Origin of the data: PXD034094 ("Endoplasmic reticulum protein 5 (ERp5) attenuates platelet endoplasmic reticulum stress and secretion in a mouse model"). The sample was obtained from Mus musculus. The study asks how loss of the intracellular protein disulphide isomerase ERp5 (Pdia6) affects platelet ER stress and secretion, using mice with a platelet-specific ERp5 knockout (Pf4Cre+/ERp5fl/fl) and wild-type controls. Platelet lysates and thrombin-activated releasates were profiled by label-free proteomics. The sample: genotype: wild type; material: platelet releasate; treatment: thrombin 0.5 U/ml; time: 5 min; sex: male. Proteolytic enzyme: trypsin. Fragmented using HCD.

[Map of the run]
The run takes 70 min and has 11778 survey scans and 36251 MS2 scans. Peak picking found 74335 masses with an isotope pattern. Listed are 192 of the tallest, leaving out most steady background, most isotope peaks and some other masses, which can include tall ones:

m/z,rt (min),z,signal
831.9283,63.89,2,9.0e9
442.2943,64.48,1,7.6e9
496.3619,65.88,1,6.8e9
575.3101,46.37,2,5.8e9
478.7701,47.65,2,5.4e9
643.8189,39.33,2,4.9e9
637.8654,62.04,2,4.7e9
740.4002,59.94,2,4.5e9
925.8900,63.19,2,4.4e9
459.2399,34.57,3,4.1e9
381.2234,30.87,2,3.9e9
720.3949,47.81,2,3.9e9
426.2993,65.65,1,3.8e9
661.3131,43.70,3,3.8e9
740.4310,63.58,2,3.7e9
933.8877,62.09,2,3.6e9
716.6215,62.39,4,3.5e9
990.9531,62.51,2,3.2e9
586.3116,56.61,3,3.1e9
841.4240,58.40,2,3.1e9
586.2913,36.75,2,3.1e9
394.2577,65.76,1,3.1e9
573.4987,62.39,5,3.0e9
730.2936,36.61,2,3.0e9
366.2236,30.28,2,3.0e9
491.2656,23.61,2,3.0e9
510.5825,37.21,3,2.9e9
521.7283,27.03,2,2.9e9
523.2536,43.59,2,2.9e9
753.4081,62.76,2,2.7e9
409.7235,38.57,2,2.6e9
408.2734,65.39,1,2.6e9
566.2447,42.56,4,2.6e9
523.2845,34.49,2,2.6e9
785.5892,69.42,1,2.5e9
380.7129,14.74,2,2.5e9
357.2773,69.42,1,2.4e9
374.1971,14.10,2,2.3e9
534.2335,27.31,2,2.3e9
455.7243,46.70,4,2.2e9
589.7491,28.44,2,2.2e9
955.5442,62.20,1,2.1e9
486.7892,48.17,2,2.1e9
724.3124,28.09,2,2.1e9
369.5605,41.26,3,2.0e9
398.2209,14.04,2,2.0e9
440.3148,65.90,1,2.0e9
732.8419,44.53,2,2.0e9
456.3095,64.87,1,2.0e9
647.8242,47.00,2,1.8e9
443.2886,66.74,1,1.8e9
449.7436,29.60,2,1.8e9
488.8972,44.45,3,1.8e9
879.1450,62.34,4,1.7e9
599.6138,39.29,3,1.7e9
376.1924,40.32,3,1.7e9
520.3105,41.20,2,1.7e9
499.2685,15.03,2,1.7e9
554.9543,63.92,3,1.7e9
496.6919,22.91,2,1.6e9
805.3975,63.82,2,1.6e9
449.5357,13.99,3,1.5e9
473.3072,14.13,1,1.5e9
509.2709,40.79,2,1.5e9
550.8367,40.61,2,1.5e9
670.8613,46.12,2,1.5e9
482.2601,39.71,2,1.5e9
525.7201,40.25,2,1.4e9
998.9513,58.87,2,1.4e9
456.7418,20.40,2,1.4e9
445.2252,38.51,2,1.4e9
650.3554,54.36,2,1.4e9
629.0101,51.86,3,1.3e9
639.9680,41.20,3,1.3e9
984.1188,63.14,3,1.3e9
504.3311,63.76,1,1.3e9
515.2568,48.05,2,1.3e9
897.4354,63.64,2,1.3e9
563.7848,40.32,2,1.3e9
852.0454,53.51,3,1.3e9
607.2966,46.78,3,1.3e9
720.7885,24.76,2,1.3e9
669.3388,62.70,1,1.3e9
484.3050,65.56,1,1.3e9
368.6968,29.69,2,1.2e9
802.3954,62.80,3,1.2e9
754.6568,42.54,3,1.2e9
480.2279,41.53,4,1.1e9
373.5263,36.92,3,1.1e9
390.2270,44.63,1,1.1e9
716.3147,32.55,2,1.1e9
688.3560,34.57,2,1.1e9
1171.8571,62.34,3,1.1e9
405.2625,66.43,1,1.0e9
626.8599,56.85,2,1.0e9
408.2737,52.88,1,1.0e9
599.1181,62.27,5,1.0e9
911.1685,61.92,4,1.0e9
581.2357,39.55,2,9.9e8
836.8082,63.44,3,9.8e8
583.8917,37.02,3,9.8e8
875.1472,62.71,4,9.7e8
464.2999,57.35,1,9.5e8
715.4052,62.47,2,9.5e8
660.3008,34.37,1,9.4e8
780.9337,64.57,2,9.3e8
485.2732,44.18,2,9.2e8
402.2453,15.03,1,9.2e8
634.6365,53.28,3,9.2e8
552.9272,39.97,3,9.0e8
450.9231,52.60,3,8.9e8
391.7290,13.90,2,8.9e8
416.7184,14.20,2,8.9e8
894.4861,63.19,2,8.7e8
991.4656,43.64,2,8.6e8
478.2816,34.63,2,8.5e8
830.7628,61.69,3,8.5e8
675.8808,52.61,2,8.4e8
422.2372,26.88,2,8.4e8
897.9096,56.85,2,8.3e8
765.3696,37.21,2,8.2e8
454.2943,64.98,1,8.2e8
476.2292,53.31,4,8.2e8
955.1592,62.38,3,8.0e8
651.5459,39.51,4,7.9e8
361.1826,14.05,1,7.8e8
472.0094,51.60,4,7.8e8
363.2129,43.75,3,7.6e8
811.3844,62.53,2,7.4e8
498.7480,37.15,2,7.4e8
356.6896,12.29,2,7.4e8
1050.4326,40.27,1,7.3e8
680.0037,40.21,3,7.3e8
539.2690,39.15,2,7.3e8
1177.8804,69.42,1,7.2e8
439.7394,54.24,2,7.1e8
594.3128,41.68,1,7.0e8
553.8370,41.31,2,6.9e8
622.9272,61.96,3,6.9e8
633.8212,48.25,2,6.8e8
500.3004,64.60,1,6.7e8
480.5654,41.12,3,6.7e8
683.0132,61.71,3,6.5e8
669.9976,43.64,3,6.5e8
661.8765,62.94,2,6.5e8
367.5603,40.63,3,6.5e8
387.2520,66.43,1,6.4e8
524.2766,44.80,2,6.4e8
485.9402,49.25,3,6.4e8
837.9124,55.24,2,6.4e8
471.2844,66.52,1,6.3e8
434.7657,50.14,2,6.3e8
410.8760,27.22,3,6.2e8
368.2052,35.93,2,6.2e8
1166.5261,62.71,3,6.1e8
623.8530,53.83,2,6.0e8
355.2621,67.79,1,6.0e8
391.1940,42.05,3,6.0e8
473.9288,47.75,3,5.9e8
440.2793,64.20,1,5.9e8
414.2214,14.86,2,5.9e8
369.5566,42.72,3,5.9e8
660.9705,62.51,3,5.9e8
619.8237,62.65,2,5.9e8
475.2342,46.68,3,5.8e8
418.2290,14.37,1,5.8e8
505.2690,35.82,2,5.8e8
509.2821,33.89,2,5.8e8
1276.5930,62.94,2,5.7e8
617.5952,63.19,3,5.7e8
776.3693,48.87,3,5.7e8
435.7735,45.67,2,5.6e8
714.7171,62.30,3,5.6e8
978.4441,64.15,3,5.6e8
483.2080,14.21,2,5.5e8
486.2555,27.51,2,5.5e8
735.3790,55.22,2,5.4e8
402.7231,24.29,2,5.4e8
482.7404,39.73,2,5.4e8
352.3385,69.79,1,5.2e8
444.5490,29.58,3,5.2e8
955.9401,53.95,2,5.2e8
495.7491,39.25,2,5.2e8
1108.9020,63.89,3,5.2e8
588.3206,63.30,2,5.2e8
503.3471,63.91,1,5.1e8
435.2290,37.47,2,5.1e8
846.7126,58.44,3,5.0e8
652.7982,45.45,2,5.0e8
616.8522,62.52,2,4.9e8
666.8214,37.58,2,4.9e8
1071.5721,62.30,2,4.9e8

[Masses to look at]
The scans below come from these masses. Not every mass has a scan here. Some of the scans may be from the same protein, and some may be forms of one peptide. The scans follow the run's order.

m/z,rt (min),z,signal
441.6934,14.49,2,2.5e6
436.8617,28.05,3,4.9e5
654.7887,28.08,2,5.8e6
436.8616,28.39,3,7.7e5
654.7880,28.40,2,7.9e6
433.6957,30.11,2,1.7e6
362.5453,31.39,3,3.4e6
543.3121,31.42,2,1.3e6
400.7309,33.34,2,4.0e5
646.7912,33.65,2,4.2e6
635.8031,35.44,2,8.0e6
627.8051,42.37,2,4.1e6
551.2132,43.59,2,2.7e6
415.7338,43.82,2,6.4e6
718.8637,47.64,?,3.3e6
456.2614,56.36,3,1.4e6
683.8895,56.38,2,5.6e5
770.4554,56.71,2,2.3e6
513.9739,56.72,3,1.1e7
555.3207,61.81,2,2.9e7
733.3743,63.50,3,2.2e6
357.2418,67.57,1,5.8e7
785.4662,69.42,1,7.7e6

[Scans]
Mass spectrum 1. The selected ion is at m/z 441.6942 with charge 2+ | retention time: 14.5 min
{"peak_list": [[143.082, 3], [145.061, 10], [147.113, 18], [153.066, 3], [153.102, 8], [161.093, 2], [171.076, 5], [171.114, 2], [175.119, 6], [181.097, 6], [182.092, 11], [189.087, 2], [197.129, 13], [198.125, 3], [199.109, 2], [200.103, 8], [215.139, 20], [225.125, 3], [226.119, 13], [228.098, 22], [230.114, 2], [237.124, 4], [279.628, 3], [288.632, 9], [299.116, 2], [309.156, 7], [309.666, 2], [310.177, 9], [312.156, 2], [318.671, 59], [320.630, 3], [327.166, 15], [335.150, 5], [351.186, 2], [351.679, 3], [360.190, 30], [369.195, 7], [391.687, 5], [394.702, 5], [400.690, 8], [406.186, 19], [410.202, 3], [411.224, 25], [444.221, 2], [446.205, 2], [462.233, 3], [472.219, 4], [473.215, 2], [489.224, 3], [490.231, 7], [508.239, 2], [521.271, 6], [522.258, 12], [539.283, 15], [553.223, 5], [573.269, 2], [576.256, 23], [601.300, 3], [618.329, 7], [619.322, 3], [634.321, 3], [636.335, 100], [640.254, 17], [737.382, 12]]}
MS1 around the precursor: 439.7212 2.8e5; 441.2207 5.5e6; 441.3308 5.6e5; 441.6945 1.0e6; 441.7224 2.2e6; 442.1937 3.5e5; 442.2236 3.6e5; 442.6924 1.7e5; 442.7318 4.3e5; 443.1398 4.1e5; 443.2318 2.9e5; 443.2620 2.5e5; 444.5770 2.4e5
Assigned peaks: 175.119 y1 +R, 335.150 y2 +C(cam), 406.186 y3 +A, 553.223 y4 +M(ox), 640.254 y5 +S, 320.630 y5²⁺, 489.224 y4-CH4SO, 576.256 y5-CH4SO, 288.632 y5-CH4SO²⁺, 225.125 b2-H2O, 312.156 b3-H2O, 215.139 a2
Possible peptides: {"ELSM(ox)AC(cam)R": "probable, 90%"}
Source protein: Multimerin-1 (Mmrn1, B2RPV6)

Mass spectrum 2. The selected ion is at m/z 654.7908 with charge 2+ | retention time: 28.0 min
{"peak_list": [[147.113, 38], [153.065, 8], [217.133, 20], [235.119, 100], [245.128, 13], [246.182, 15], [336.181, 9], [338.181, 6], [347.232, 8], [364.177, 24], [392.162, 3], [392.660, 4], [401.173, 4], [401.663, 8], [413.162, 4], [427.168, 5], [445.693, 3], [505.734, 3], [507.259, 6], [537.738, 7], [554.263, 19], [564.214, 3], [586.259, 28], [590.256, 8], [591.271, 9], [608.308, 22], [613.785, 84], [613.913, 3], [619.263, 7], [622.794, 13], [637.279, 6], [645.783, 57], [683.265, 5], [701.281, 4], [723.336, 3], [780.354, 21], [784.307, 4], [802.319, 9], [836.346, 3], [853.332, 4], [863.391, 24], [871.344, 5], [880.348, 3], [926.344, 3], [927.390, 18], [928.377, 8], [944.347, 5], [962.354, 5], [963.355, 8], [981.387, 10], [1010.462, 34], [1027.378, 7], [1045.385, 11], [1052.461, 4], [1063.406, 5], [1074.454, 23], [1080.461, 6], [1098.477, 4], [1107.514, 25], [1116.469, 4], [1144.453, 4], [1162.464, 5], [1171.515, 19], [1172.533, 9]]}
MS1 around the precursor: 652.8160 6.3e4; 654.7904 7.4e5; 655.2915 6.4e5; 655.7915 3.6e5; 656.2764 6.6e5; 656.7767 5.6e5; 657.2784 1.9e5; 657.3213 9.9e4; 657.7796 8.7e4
Assigned peaks: 147.113 y1 +K, 246.182 y2 +V, 347.232 y3 +T, 507.259 y4 +C(cam), 608.308 y5 +T, 723.336 y6 +D, 780.354 y7 +G, 927.390 y8 +M(ox), 1074.454 y9 +F, 537.738 y9²⁺, 1171.515 y10 +P, 586.259 y10²⁺, 235.119 b2 +HP, 802.319 b7, 401.663 b7²⁺, 962.354 b8 +C(cam), 1063.406 b9 +T, 1162.464 b10 +V, 863.391 y8-CH4SO, 1010.462 y9-CH4SO, 505.734 y9-CH4SO²⁺, 1107.514 y10-CH4SO, 554.263 y10-CH4SO²⁺, 364.177 b3-H2O, 683.265 b6-H2O, 784.307 b7-H2O, 392.660 b7-H2O²⁺, 944.347 b8-H2O, 1045.385 b9-H2O, 1144.453 b10-H2O, 622.794 parent-CH4SO²⁺, 645.783 parent-H2O²⁺, 217.133 int(PF-CO), 245.128 int(PF), 392.162 int(PFM(ox)), 564.214 int(PFM(ox)GD)
Possible peptides: {"HPFM(ox)GDTC(cam)TVK": "confident, 99%"}
Source protein: Multimerin-1 (Mmrn1, B2RPV6)

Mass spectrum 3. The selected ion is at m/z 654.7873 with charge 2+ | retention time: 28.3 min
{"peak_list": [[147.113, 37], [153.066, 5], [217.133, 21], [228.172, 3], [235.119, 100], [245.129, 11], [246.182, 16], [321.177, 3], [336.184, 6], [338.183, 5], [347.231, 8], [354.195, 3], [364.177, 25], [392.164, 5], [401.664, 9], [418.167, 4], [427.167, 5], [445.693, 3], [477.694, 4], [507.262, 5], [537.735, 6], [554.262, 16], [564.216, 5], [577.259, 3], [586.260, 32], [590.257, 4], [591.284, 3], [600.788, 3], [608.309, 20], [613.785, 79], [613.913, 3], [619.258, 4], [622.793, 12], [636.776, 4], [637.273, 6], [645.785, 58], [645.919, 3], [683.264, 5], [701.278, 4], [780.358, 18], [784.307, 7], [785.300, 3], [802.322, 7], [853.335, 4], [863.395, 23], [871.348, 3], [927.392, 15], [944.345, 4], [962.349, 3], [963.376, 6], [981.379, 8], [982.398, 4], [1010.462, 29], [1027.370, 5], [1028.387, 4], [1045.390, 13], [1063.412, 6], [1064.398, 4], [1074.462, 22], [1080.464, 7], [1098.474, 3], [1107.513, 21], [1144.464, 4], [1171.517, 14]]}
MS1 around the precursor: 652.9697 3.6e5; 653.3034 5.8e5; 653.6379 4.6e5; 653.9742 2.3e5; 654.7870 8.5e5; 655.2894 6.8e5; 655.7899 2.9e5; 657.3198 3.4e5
The same precursor as scan 2 and at about the same time. The peaks in common include scan 2's y4, y5, y7, y8, y9, y9²⁺, y10 and y10²⁺.
Assigned peaks: 147.113 y1 +K, 246.182 y2 +V, 347.231 y3 +T, 507.262 y4 +C(cam), 608.309 y5 +T, 780.358 y7 +GD, 927.392 y8 +M(ox), 1074.462 y9 +F, 537.735 y9²⁺, 1171.517 y10 +P, 586.260 y10²⁺, 235.119 b2 +HP, 701.278 b6, 802.322 b7 +T, 401.664 b7²⁺, 962.349 b8 +C(cam), 1063.412 b9 +T, 228.172 y2-H2O, 591.284 y5-NH3, 863.395 y8-CH4SO, 1010.462 y9-CH4SO, 1107.513 y10-CH4SO, 554.262 y10-CH4SO²⁺, 577.259 y10-H2O²⁺, 364.177 b3-H2O, 637.273 b6-CH4SO, 683.264 b6-H2O, 784.307 b7-H2O, 944.345 b8-H2O, 1045.390 b9-H2O, 1098.474 b10-CH4SO, 1144.464 b10-H2O, 354.195 a3, 622.793 parent-CH4SO²⁺, 645.785 parent-H2O²⁺, 217.133 int(PF-CO), 245.129 int(PF), 392.164 int(PFM(ox)), 564.216 int(PFM(ox)GD)
Possible peptides: {"HPFM(ox)GDTC(cam)TVK": "confident, 99%"}
Source protein: Multimerin-1 (Mmrn1, B2RPV6)

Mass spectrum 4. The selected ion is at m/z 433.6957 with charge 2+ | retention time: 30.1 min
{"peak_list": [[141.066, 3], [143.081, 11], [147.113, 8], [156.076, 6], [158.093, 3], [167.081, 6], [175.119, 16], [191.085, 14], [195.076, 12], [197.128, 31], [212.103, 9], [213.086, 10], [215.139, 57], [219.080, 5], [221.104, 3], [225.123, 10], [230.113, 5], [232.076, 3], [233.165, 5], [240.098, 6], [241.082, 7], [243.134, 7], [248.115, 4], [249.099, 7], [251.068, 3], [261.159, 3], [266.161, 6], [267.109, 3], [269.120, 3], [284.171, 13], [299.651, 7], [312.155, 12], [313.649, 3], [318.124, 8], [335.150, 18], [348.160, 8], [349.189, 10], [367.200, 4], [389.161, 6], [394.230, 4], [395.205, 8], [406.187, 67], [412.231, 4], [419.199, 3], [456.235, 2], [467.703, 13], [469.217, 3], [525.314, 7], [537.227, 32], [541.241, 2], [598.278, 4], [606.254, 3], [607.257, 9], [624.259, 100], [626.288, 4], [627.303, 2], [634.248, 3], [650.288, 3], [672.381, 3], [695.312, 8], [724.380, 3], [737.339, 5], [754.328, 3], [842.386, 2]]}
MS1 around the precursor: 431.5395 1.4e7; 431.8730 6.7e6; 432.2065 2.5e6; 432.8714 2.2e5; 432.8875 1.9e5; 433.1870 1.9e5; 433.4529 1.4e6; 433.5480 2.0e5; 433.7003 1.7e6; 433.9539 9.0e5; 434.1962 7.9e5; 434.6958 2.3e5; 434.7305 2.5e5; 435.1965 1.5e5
Relative to scan 1, the neutral mass is about 16.00 Da lighter. Recurring here: scan 1's y1, y2 and y3. Moved by the same mass: scan 1's y4 to 537.227, y5 to 624.259.
Assigned peaks: 175.119 y1 +R, 335.150 y2 +C(cam), 406.187 y3 +A, 537.227 y4 +M, 269.120 y4²⁺, 624.259 y5 +S, 737.339 y6 +L, 243.134 b2 +EL, 158.093 y1-NH3, 318.124 y2-NH3, 389.161 y3-NH3, 606.254 y5-H2O, 225.123 b2-H2O, 312.155 b3-H2O, 215.139 a2, 191.085 int(SM-CO), 219.080 int(SM), 232.076 int(AC(cam))
Possible peptides: {"ELSMAC(cam)R": "confident, 99%"}
Source protein: Multimerin-1 (Mmrn1, B2RPV6)

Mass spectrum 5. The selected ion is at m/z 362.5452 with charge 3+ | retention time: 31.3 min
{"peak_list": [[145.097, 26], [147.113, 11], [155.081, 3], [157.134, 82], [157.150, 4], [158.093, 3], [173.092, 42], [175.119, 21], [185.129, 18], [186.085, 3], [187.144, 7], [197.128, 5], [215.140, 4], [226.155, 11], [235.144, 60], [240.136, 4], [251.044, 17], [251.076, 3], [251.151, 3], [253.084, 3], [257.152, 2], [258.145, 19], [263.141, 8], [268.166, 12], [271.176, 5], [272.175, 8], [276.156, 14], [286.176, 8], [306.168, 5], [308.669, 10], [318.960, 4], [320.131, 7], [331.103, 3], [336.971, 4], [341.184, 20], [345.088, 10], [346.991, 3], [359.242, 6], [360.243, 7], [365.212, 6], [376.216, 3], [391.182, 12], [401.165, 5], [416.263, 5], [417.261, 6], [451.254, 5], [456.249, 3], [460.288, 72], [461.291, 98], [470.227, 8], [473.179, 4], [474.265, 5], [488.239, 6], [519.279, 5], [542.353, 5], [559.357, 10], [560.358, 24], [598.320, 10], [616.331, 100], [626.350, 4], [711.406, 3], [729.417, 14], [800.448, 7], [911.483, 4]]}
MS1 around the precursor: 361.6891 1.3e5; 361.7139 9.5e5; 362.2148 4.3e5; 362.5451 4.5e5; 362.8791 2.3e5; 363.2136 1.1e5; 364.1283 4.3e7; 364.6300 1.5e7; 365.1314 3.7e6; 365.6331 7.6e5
Assigned peaks: 147.113 y1 +K, 276.156 y2 +E, 391.182 y3 +D, 519.279 y4 +K, 616.331 y5 +P, 308.669 y5²⁺, 729.417 y6 +I, 365.212 y6²⁺, 800.448 y7 +A, 451.254 y8²⁺ +T, 185.129 b2 +AL, 286.176 b3 +T, 258.145 y2-H2O, 598.320 y5-H2O, 711.406 y6-H2O, 268.166 b3-H2O, 157.134 a2, 341.184 int(PKD), 470.227 int(PKDE)
Possible peptides: {"ALTAIPKDEK": "confident, 99%"}
Source protein: Multimerin-1 (Mmrn1, B2RPV6)

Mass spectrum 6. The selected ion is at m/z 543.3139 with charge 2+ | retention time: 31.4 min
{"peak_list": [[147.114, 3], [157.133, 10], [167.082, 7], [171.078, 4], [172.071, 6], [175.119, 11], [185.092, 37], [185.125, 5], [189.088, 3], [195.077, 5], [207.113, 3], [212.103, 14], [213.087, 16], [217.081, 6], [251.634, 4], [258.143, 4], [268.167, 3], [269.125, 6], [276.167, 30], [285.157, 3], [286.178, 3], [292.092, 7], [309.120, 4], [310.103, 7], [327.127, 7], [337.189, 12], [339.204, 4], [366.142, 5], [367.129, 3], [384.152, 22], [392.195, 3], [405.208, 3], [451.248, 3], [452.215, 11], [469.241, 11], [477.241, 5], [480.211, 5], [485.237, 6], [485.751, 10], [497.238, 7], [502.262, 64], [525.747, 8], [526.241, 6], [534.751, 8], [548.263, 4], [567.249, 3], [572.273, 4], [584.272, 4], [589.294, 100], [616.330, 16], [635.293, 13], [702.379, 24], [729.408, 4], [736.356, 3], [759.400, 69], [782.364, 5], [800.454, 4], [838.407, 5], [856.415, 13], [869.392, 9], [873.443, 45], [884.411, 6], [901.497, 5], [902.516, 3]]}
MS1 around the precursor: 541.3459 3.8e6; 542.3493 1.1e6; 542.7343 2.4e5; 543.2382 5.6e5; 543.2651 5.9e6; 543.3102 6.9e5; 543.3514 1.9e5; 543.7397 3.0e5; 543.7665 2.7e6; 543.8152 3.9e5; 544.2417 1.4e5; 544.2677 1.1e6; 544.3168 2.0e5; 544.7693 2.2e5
The same neutral mass as scan 5, in a different charge state and at about the same time. Recurring here: that scan's b2, b3, y1, y5, y6, y7 and y8²⁺.
Assigned peaks: 147.114 y1 +K, 616.330 y5, 729.408 y6 +I, 800.454 y7 +A, 901.497 y8 +T, 451.248 y8²⁺, 185.125 b2 +AL, 286.178 b3 +T, 258.143 y2-H2O, 268.167 b3-H2O, 339.204 b4-H2O, 157.133 a2
Possible peptides: {"ALTAIPKDEK": "probable, 90%"}
Source protein: Multimerin-1 (Mmrn1, B2RPV6)
Further peaks fit a co-eluting peptide: DPNGLSPETR, charge 2, m/z 543.26; its peaks: 175.119 y1, 213.087 b2, 276.167 y2, 327.127 b3, 384.152 b4, 405.208 y3, 497.238 b5, 502.262 y4, 589.294 y5, 702.379 y6, 759.400 y7, 873.443 y8

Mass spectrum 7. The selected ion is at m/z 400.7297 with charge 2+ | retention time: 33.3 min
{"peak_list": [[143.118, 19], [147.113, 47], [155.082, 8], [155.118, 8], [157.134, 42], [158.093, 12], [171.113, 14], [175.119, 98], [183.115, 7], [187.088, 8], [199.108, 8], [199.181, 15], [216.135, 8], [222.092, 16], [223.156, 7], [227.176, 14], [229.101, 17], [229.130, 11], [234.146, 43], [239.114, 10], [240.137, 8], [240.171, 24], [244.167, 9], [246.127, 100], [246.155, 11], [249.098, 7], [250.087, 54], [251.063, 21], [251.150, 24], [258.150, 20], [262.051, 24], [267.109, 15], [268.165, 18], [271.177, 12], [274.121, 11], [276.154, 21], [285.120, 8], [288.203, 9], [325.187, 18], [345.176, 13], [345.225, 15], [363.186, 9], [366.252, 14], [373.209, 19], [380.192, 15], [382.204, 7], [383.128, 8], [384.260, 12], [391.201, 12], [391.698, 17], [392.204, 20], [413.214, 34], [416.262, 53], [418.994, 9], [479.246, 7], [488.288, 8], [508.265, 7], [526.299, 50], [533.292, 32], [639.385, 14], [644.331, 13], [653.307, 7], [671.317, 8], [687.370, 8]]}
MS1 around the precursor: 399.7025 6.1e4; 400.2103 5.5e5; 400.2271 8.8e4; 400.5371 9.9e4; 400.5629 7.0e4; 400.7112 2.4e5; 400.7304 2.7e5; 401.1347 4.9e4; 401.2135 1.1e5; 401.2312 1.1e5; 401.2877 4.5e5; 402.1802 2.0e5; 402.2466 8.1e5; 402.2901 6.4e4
Assigned peaks: 147.113 y1 +K, 234.146 y2 +S, 363.186 y3 +E, 533.292 y5 +GI, 268.165 b2 +(+26)-LQ, 325.187 b3 +G, 216.135 y2-H2O, 345.176 y3-H2O, 644.331 y6-NH3, 240.171 a2
Possible peptides: {"(+26)-LQGIESK": "probable, 90%"}
Source protein: Multimerin-1 (Mmrn1, B2RPV6)

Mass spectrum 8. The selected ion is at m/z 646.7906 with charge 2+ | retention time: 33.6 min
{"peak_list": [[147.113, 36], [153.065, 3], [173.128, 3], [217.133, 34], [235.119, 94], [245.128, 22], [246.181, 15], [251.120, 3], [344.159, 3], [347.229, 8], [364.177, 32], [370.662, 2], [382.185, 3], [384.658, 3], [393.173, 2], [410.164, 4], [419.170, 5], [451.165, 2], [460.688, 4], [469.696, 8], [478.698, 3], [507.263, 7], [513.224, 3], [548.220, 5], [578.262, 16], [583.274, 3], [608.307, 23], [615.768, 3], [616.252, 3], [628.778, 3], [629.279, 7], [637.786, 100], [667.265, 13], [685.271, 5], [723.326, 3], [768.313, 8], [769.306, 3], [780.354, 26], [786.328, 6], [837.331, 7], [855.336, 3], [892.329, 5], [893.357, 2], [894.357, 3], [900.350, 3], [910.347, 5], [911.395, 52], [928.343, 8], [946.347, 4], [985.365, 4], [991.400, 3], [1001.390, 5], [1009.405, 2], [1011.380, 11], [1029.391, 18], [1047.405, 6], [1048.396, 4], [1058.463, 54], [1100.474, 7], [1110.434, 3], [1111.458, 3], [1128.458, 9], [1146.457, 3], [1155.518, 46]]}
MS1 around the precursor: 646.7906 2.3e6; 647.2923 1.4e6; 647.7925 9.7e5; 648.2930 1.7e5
Relative to scan 3, the neutral mass is about 15.99 Da lighter. Recurring here: that scan's b2, y1, y2, y3, y4, y5 and y7. Shifted by that mass: scan 3's b6 to 685.271, b7 to 786.328, b8 to 946.347, b9 to 1047.405, y8 to 911.395.
Assigned peaks: 147.113 y1 +K, 246.181 y2 +V, 347.229 y3 +T, 507.263 y4 +C(cam), 608.307 y5 +T, 723.326 y6 +D, 780.354 y7 +G, 911.395 y8 +M, 1058.463 y9 +F, 1155.518 y10 +P, 578.262 y10²⁺, 235.119 b2 +HP, 382.185 b3 +F, 513.224 b4 +M, 685.271 b6 +GD, 786.328 b7 +T, 946.347 b8 +C(cam), 1047.405 b9 +T, 364.177 b3-H2O, 667.265 b6-H2O, 768.313 b7-H2O, 384.658 b7-H2O²⁺, 928.343 b8-H2O, 1029.391 b9-H2O, 1128.458 b10-H2O, 637.786 parent-H2O²⁺, 217.133 int(PF-CO), 245.128 int(PF), 451.165 int(FMGD), 548.220 int(PFMGD)
Possible peptides: {"HPFMGDTC(cam)TVK": "confident, 99%"}
Source protein: Multimerin-1 (Mmrn1, B2RPV6)

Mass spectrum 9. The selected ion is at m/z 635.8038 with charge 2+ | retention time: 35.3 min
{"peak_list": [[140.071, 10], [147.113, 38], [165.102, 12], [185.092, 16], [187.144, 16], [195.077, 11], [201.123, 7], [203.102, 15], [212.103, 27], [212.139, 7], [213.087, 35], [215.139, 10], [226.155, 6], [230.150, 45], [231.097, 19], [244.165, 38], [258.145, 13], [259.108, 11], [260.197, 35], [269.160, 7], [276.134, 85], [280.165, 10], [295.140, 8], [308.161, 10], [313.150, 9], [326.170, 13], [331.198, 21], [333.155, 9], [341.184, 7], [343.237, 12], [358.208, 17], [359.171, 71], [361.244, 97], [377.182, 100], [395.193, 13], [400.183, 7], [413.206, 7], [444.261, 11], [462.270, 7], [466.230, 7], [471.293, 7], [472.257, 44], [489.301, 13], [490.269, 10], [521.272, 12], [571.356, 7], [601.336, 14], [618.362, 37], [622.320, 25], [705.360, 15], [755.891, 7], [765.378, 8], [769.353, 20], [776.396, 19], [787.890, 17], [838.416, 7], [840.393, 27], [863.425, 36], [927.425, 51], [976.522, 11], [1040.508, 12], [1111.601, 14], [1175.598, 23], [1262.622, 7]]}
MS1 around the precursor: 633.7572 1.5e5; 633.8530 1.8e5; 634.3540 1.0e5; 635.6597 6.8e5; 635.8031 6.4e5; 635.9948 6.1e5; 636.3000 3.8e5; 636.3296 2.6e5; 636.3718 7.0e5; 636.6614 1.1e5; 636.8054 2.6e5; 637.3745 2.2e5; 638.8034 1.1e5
Assigned peaks: 147.113 y1 +K, 244.165 y2 +P, 358.208 y3 +N, 521.272 y4 +Y, 622.320 y5 +T, 769.353 y6 +M(ox), 840.393 y7 +A, 927.425 y8 +S, 1040.508 y9 +L, 231.097 b2 +ET, 226.155 y2-H2O, 341.184 y3-NH3, 705.360 y6-CH4SO, 776.396 y7-CH4SO, 863.425 y8-CH4SO, 213.087 b2-H2O, 326.170 b3-H2O, 413.206 b4-H2O, 203.102 a2
Possible peptides: {"ETLSAM(ox)TYNPK": "confident, 99%"}
Source protein: Multimerin-1 (Mmrn1, B2RPV6)
Further peaks fit a co-eluting peptide: TKTPNTSPAELKDM(ox)VEK, charge 3, m/z 635.66; its peaks: 230.150 b2, 331.198 b3, 765.378 y6, 1175.598 y10, 1262.622 y11

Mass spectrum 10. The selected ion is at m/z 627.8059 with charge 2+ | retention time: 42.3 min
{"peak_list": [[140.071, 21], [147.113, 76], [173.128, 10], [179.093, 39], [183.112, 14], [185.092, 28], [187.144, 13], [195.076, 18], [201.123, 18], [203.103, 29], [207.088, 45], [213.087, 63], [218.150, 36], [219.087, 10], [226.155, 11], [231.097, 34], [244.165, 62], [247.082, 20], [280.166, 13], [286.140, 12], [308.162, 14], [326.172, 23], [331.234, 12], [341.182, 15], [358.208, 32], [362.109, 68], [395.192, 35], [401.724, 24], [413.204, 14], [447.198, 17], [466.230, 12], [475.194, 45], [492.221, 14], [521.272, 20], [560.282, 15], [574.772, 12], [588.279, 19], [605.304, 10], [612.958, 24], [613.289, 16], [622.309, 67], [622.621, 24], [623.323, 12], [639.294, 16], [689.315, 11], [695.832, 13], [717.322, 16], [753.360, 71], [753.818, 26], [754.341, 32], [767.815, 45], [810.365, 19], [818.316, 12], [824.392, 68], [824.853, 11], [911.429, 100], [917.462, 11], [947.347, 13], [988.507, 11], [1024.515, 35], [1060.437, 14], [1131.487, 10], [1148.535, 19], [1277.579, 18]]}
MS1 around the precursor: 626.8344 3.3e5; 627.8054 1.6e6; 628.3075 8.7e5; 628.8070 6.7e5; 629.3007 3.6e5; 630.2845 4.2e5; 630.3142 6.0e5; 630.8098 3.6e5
Compared with scan 9, this peptide measures about 16.00 Da lighter. The peaks in common include that scan's b2, y1, y2, y3 and y4. Shifted by that mass: that scan's y6 to 753.360, y7 to 824.392, y8 to 911.429, y9 to 1024.515.
Assigned peaks: 147.113 y1 +K, 244.165 y2 +P, 358.208 y3 +N, 521.272 y4 +Y, 753.360 y6 +MT, 824.392 y7 +A, 911.429 y8 +S, 1024.515 y9 +L, 231.097 b2 +ET, 226.155 y2-H2O, 341.182 y3-NH3, 213.087 b2-H2O, 326.172 b3-H2O, 413.204 b4-H2O, 203.103 a2, 173.128 int(LS-CO), 183.112 int(LS-H2O), 201.123 int(LS)
Possible peptides: {"ETLSAMTYNPK": "confident, 99%"}
Source protein: Multimerin-1 (Mmrn1, B2RPV6)

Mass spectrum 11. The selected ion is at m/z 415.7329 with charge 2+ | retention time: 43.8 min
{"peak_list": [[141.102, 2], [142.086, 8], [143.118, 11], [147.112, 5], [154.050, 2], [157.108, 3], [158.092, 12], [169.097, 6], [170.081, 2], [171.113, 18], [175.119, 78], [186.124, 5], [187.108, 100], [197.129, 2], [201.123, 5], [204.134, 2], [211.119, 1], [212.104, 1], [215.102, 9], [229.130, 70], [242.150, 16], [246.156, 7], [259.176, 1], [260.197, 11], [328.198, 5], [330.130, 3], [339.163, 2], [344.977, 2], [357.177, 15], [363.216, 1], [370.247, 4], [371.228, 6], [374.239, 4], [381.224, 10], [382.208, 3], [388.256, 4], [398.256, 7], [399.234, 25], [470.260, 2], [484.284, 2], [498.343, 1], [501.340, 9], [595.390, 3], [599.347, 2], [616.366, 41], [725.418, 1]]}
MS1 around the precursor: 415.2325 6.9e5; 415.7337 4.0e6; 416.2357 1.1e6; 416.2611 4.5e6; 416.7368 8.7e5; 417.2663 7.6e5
Assigned peaks: 147.112 y1 +K, 260.197 y2 +L, 388.256 y3 +Q, 501.340 y4 +L, 616.366 y5 +D, 215.102 b2 +DV, 330.130 b3 +D, 370.247 y3-H2O, 371.228 y3-NH3, 187.108 a2, 357.177 int(DLQ), 470.260 int(DLQL)
Possible peptides: {"DVDLQLK": "confident, 99%"}
Source protein: Multimerin-1 (Mmrn1, B2RPV6)

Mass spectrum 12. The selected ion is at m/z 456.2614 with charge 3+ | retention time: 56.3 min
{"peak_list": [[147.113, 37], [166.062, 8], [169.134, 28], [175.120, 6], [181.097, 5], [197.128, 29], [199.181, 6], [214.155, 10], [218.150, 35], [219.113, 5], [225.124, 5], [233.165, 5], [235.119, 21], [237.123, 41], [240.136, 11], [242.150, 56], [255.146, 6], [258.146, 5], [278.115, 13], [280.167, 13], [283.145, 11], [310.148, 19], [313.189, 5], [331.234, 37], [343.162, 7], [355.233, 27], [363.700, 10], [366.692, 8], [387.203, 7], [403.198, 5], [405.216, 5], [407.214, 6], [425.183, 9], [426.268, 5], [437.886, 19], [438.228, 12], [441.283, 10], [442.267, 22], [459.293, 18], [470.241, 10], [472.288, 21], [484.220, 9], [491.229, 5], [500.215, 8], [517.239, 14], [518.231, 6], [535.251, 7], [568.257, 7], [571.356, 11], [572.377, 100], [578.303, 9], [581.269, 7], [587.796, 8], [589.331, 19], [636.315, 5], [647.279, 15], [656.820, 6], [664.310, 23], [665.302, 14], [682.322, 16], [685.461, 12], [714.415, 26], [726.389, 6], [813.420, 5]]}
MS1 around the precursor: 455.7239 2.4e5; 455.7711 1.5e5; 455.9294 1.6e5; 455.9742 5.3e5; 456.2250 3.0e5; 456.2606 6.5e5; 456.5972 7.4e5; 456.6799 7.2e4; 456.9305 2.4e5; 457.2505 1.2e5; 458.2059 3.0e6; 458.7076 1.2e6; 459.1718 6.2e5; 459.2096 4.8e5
Assigned peaks: 147.113 y1 +K, 218.150 y2 +A, 331.234 y3 +I, 459.293 y4 +Q, 572.377 y5 +L, 685.461 y6 +I, 258.146 b2 +EK, 535.251 b4 +YN, 682.322 b5 +F, 441.283 y4-H2O, 442.267 y4-NH3, 240.136 b2-H2O, 403.198 b3-H2O, 517.239 b4-H2O, 664.310 b5-H2O, 313.189 int(QIA), 355.233 int(ILQ), 425.183 int(YNF), 426.268 int(LQIA)
Possible peptides: {"EKYNFILQIAK": "confident, 99%"}
Source protein: Multimerin-1 (Mmrn1, B2RPV6)

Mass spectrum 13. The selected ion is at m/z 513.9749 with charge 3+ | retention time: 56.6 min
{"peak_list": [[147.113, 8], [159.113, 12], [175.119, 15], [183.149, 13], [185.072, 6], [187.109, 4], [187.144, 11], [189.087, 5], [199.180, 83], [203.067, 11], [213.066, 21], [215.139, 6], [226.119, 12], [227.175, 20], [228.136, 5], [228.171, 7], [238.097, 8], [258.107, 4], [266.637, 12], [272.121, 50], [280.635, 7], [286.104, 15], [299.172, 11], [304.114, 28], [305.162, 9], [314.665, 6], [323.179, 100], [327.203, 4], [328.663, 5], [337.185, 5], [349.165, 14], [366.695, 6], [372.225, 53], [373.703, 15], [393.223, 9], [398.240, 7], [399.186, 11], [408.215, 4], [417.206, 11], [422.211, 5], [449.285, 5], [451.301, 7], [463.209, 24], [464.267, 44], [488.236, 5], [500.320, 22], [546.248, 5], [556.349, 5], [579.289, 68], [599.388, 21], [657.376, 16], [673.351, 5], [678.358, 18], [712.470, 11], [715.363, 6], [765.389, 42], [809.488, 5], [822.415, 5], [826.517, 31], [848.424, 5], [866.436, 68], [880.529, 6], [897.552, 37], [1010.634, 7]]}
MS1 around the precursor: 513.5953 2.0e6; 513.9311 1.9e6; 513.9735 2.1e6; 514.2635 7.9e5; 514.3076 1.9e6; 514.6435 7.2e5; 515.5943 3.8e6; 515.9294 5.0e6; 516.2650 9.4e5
Assigned peaks: 147.113 y1 +K, 372.225 y3 +PQ, 500.320 y4 +K, 599.388 y5 +V, 712.470 y6 +I, 826.517 y7 +N, 897.552 y8 +A, 449.285 y8²⁺, 1010.634 y9 +L, 556.349 y10²⁺ +T, 657.376 y12²⁺ +SD, 227.175 b2 +LL, 809.488 y7-NH3, 880.529 y8-NH3, 199.180 a2, 286.104 int(SDT-H2O), 299.172 int(LAN), 304.114 int(SDT), 327.203 int(NIV), 398.240 int(ANIV)
Possible peptides: {"LLSDTLANIVKPQK": "confident, 99%"}
Source protein: Multimerin-1 (Mmrn1, B2RPV6)

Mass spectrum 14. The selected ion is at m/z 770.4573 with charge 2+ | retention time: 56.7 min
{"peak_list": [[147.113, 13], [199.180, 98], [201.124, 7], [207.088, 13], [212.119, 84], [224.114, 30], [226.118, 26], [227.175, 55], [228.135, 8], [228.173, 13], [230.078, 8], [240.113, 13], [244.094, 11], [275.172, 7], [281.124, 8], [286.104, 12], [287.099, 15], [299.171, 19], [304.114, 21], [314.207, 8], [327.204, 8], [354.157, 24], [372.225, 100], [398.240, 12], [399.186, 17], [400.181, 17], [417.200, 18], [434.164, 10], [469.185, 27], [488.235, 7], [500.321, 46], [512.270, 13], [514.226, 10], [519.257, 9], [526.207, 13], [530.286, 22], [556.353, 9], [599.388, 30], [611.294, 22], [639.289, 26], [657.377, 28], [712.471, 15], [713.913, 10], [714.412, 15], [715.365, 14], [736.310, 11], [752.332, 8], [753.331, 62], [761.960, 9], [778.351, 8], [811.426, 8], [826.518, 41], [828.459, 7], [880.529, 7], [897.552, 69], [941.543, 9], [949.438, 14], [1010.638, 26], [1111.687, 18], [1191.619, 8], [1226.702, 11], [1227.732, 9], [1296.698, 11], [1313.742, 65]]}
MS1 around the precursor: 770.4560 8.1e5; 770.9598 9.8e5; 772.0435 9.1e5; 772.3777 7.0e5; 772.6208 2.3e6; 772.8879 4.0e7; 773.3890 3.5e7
Same neutral mass as scan 13, at another charge and at about the same time. The peaks in common include that scan's y4, y5, y6, y7, y8, y9, y10²⁺ and y12²⁺.
Assigned peaks: 147.113 y1 +K, 275.172 y2 +Q, 372.225 y3 +P, 500.321 y4 +K, 599.388 y5 +V, 712.471 y6 +I, 826.518 y7 +N, 897.552 y8 +A, 1010.638 y9 +L, 1111.687 y10 +T, 556.353 y10²⁺, 1226.702 y11 +D, 1313.742 y12 +S, 657.377 y12²⁺, 713.913 y13²⁺ +L, 227.175 b2 +LL, 314.207 b3 +S, 530.286 b5 +DT, 714.412 b7 +LA, 828.459 b8 +N, 941.543 b9 +I, 880.529 y8-NH3, 1296.698 y12-NH3, 512.270 b5-H2O, 811.426 b8-NH3, 199.180 a2, 761.960 parent-NH3²⁺, 201.124 int(LS), 226.118 int(PQ), 228.135 int(NI), 228.173 int(VK), 286.104 int(SDT-H2O), 299.171 int(LAN), 304.114 int(SDT), 327.204 int(NIV), 398.240 int(ANIV), 417.200 int(LSDT)
Possible peptides: {"LLSDTLANIVKPQK": "confident, 99%"}
Source protein: Multimerin-1 (Mmrn1, B2RPV6)

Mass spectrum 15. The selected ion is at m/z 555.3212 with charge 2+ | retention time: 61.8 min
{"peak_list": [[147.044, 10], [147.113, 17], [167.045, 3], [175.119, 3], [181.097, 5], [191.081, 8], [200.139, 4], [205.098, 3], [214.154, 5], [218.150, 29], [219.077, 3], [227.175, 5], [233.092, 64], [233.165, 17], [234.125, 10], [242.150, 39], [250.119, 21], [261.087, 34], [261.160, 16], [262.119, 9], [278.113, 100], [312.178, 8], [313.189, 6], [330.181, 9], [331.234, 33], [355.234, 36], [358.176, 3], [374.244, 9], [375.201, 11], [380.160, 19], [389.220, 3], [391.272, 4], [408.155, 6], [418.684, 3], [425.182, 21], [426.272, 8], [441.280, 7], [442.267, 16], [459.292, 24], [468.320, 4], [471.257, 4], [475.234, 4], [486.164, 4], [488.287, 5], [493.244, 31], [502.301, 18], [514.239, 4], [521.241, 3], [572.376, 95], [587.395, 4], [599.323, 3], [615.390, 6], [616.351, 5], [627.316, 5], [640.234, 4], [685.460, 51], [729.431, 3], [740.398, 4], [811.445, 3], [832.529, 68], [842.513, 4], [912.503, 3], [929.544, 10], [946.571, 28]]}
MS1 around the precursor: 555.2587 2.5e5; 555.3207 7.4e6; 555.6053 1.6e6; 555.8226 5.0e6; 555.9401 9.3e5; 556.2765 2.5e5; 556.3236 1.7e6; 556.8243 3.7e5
Compared with scan 12, this peptide measures about 257.13 Da lighter. Recurring here: that scan's y1, y2, y3, y4, y5 and y6. Shifted by that mass: scan 12's b4 to 278.113 (b2 here), b5 to 425.182 (b3 here).
Assigned peaks: 147.113 y1 +K, 218.150 y2 +A, 331.234 y3 +I, 459.292 y4 +Q, 572.376 y5 +L, 685.460 y6 +I, 832.529 y7 +F, 946.571 y8 +N, 278.113 b2 +YN, 425.182 b3 +F, 200.139 y2-H2O, 441.280 y4-H2O, 442.267 y4-NH3, 929.544 y8-NH3, 261.087 b2-NH3, 408.155 b3-NH3, 521.241 b4-NH3, 250.119 a2, 214.154 int(LQ-CO), 227.175 int(IL), 233.165 int(FI-CO), 234.125 int(NF-CO), 242.150 int(LQ), 261.160 int(FI), 262.119 int(NF), 313.189 int(QIA), 355.234 int(ILQ), 374.244 int(FIL), 375.201 int(NFI), 426.272 int(LQIA), 468.320 int(ILQI), 488.287 int(NFIL), 502.301 int(FILQ)
Possible peptides: {"YNFILQIAK": "confident, 99%"}
Source protein: Multimerin-1 (Mmrn1, B2RPV6)

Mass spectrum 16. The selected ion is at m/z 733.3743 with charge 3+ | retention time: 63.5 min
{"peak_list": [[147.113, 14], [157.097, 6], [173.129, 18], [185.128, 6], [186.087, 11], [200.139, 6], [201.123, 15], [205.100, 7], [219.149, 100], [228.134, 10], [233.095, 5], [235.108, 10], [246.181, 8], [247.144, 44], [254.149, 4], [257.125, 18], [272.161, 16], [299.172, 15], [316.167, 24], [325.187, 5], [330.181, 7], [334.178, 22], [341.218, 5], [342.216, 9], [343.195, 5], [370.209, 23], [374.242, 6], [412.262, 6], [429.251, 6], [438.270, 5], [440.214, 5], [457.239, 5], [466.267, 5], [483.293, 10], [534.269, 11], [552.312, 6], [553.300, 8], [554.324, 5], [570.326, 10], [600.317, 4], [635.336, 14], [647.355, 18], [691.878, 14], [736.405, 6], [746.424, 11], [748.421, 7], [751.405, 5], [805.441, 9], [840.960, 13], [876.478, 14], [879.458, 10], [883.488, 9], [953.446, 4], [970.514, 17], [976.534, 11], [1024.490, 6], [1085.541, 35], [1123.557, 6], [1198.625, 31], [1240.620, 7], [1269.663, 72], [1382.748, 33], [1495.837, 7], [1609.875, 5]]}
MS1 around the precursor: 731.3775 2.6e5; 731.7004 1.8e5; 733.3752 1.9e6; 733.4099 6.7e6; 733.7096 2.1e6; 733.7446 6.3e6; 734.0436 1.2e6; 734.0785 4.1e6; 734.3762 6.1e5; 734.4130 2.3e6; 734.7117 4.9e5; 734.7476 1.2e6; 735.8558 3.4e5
Assigned peaks: 147.113 y1 +K, 751.405 y6, 879.458 y7 +Q, 1240.620 y10 +DFV, 233.095 b2 +TM, 205.100 a2
Possible peptides: {"TMTVINNAIDFVQDNYVLK": "probable, 90%"}
Source protein: Multimerin-1 (Mmrn1, B2RPV6)
Further peaks fit a co-eluting peptide: VFSLAANLIAIDSHVLC(cam)GAVK, charge 3, m/z 733.41; its peaks: 246.181 y2, 247.144 b2, 334.178 b3, 374.242 y4, 534.269 y5, 647.355 y6, 746.424 y7, 970.514 y9, 1085.541 y10, 1198.625 y11, 1269.663 y12, 1382.748 y13, 1495.837 y14, 1609.875 y15

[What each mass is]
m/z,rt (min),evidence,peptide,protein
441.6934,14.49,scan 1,ELSM(ox)AC(cam)R,Mmrn1
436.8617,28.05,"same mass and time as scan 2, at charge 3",HPFM(ox)GDTC(cam)TVK,Mmrn1
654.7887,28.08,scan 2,HPFM(ox)GDTC(cam)TVK,Mmrn1
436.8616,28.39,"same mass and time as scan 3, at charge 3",HPFM(ox)GDTC(cam)TVK,Mmrn1
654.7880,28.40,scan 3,HPFM(ox)GDTC(cam)TVK,Mmrn1
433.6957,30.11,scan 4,ELSMAC(cam)R,Mmrn1
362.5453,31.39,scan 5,ALTAIPKDEK,Mmrn1
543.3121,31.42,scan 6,ALTAIPKDEK,Mmrn1
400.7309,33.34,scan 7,(+26)-LQGIESK,Mmrn1
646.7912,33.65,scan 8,HPFMGDTC(cam)TVK,Mmrn1
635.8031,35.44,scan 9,ETLSAM(ox)TYNPK,Mmrn1
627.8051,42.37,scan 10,ETLSAMTYNPK,Mmrn1
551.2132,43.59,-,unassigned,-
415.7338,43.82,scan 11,DVDLQLK,Mmrn1
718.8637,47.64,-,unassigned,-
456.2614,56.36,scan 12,EKYNFILQIAK,Mmrn1
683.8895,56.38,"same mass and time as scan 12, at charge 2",EKYNFILQIAK,Mmrn1
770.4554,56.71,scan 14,LLSDTLANIVKPQK,Mmrn1
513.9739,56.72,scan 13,LLSDTLANIVKPQK,Mmrn1
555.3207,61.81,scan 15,YNFILQIAK,Mmrn1
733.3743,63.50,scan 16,TMTVINNAIDFVQDNYVLK,Mmrn1
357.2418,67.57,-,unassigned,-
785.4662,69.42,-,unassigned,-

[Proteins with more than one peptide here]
- Scans 1, 2, 3, 4, 5, 6, 7, 8, 9, 10, 11, 12, 13, 14, 15 and 16: 10 peptides of Multimerin-1 (Mmrn1, B2RPV6). These scans cover residues 714-743, 776-796, 844-850, 873-879, 908-914, 971-984 and 1051-1061 of its 1210 residues.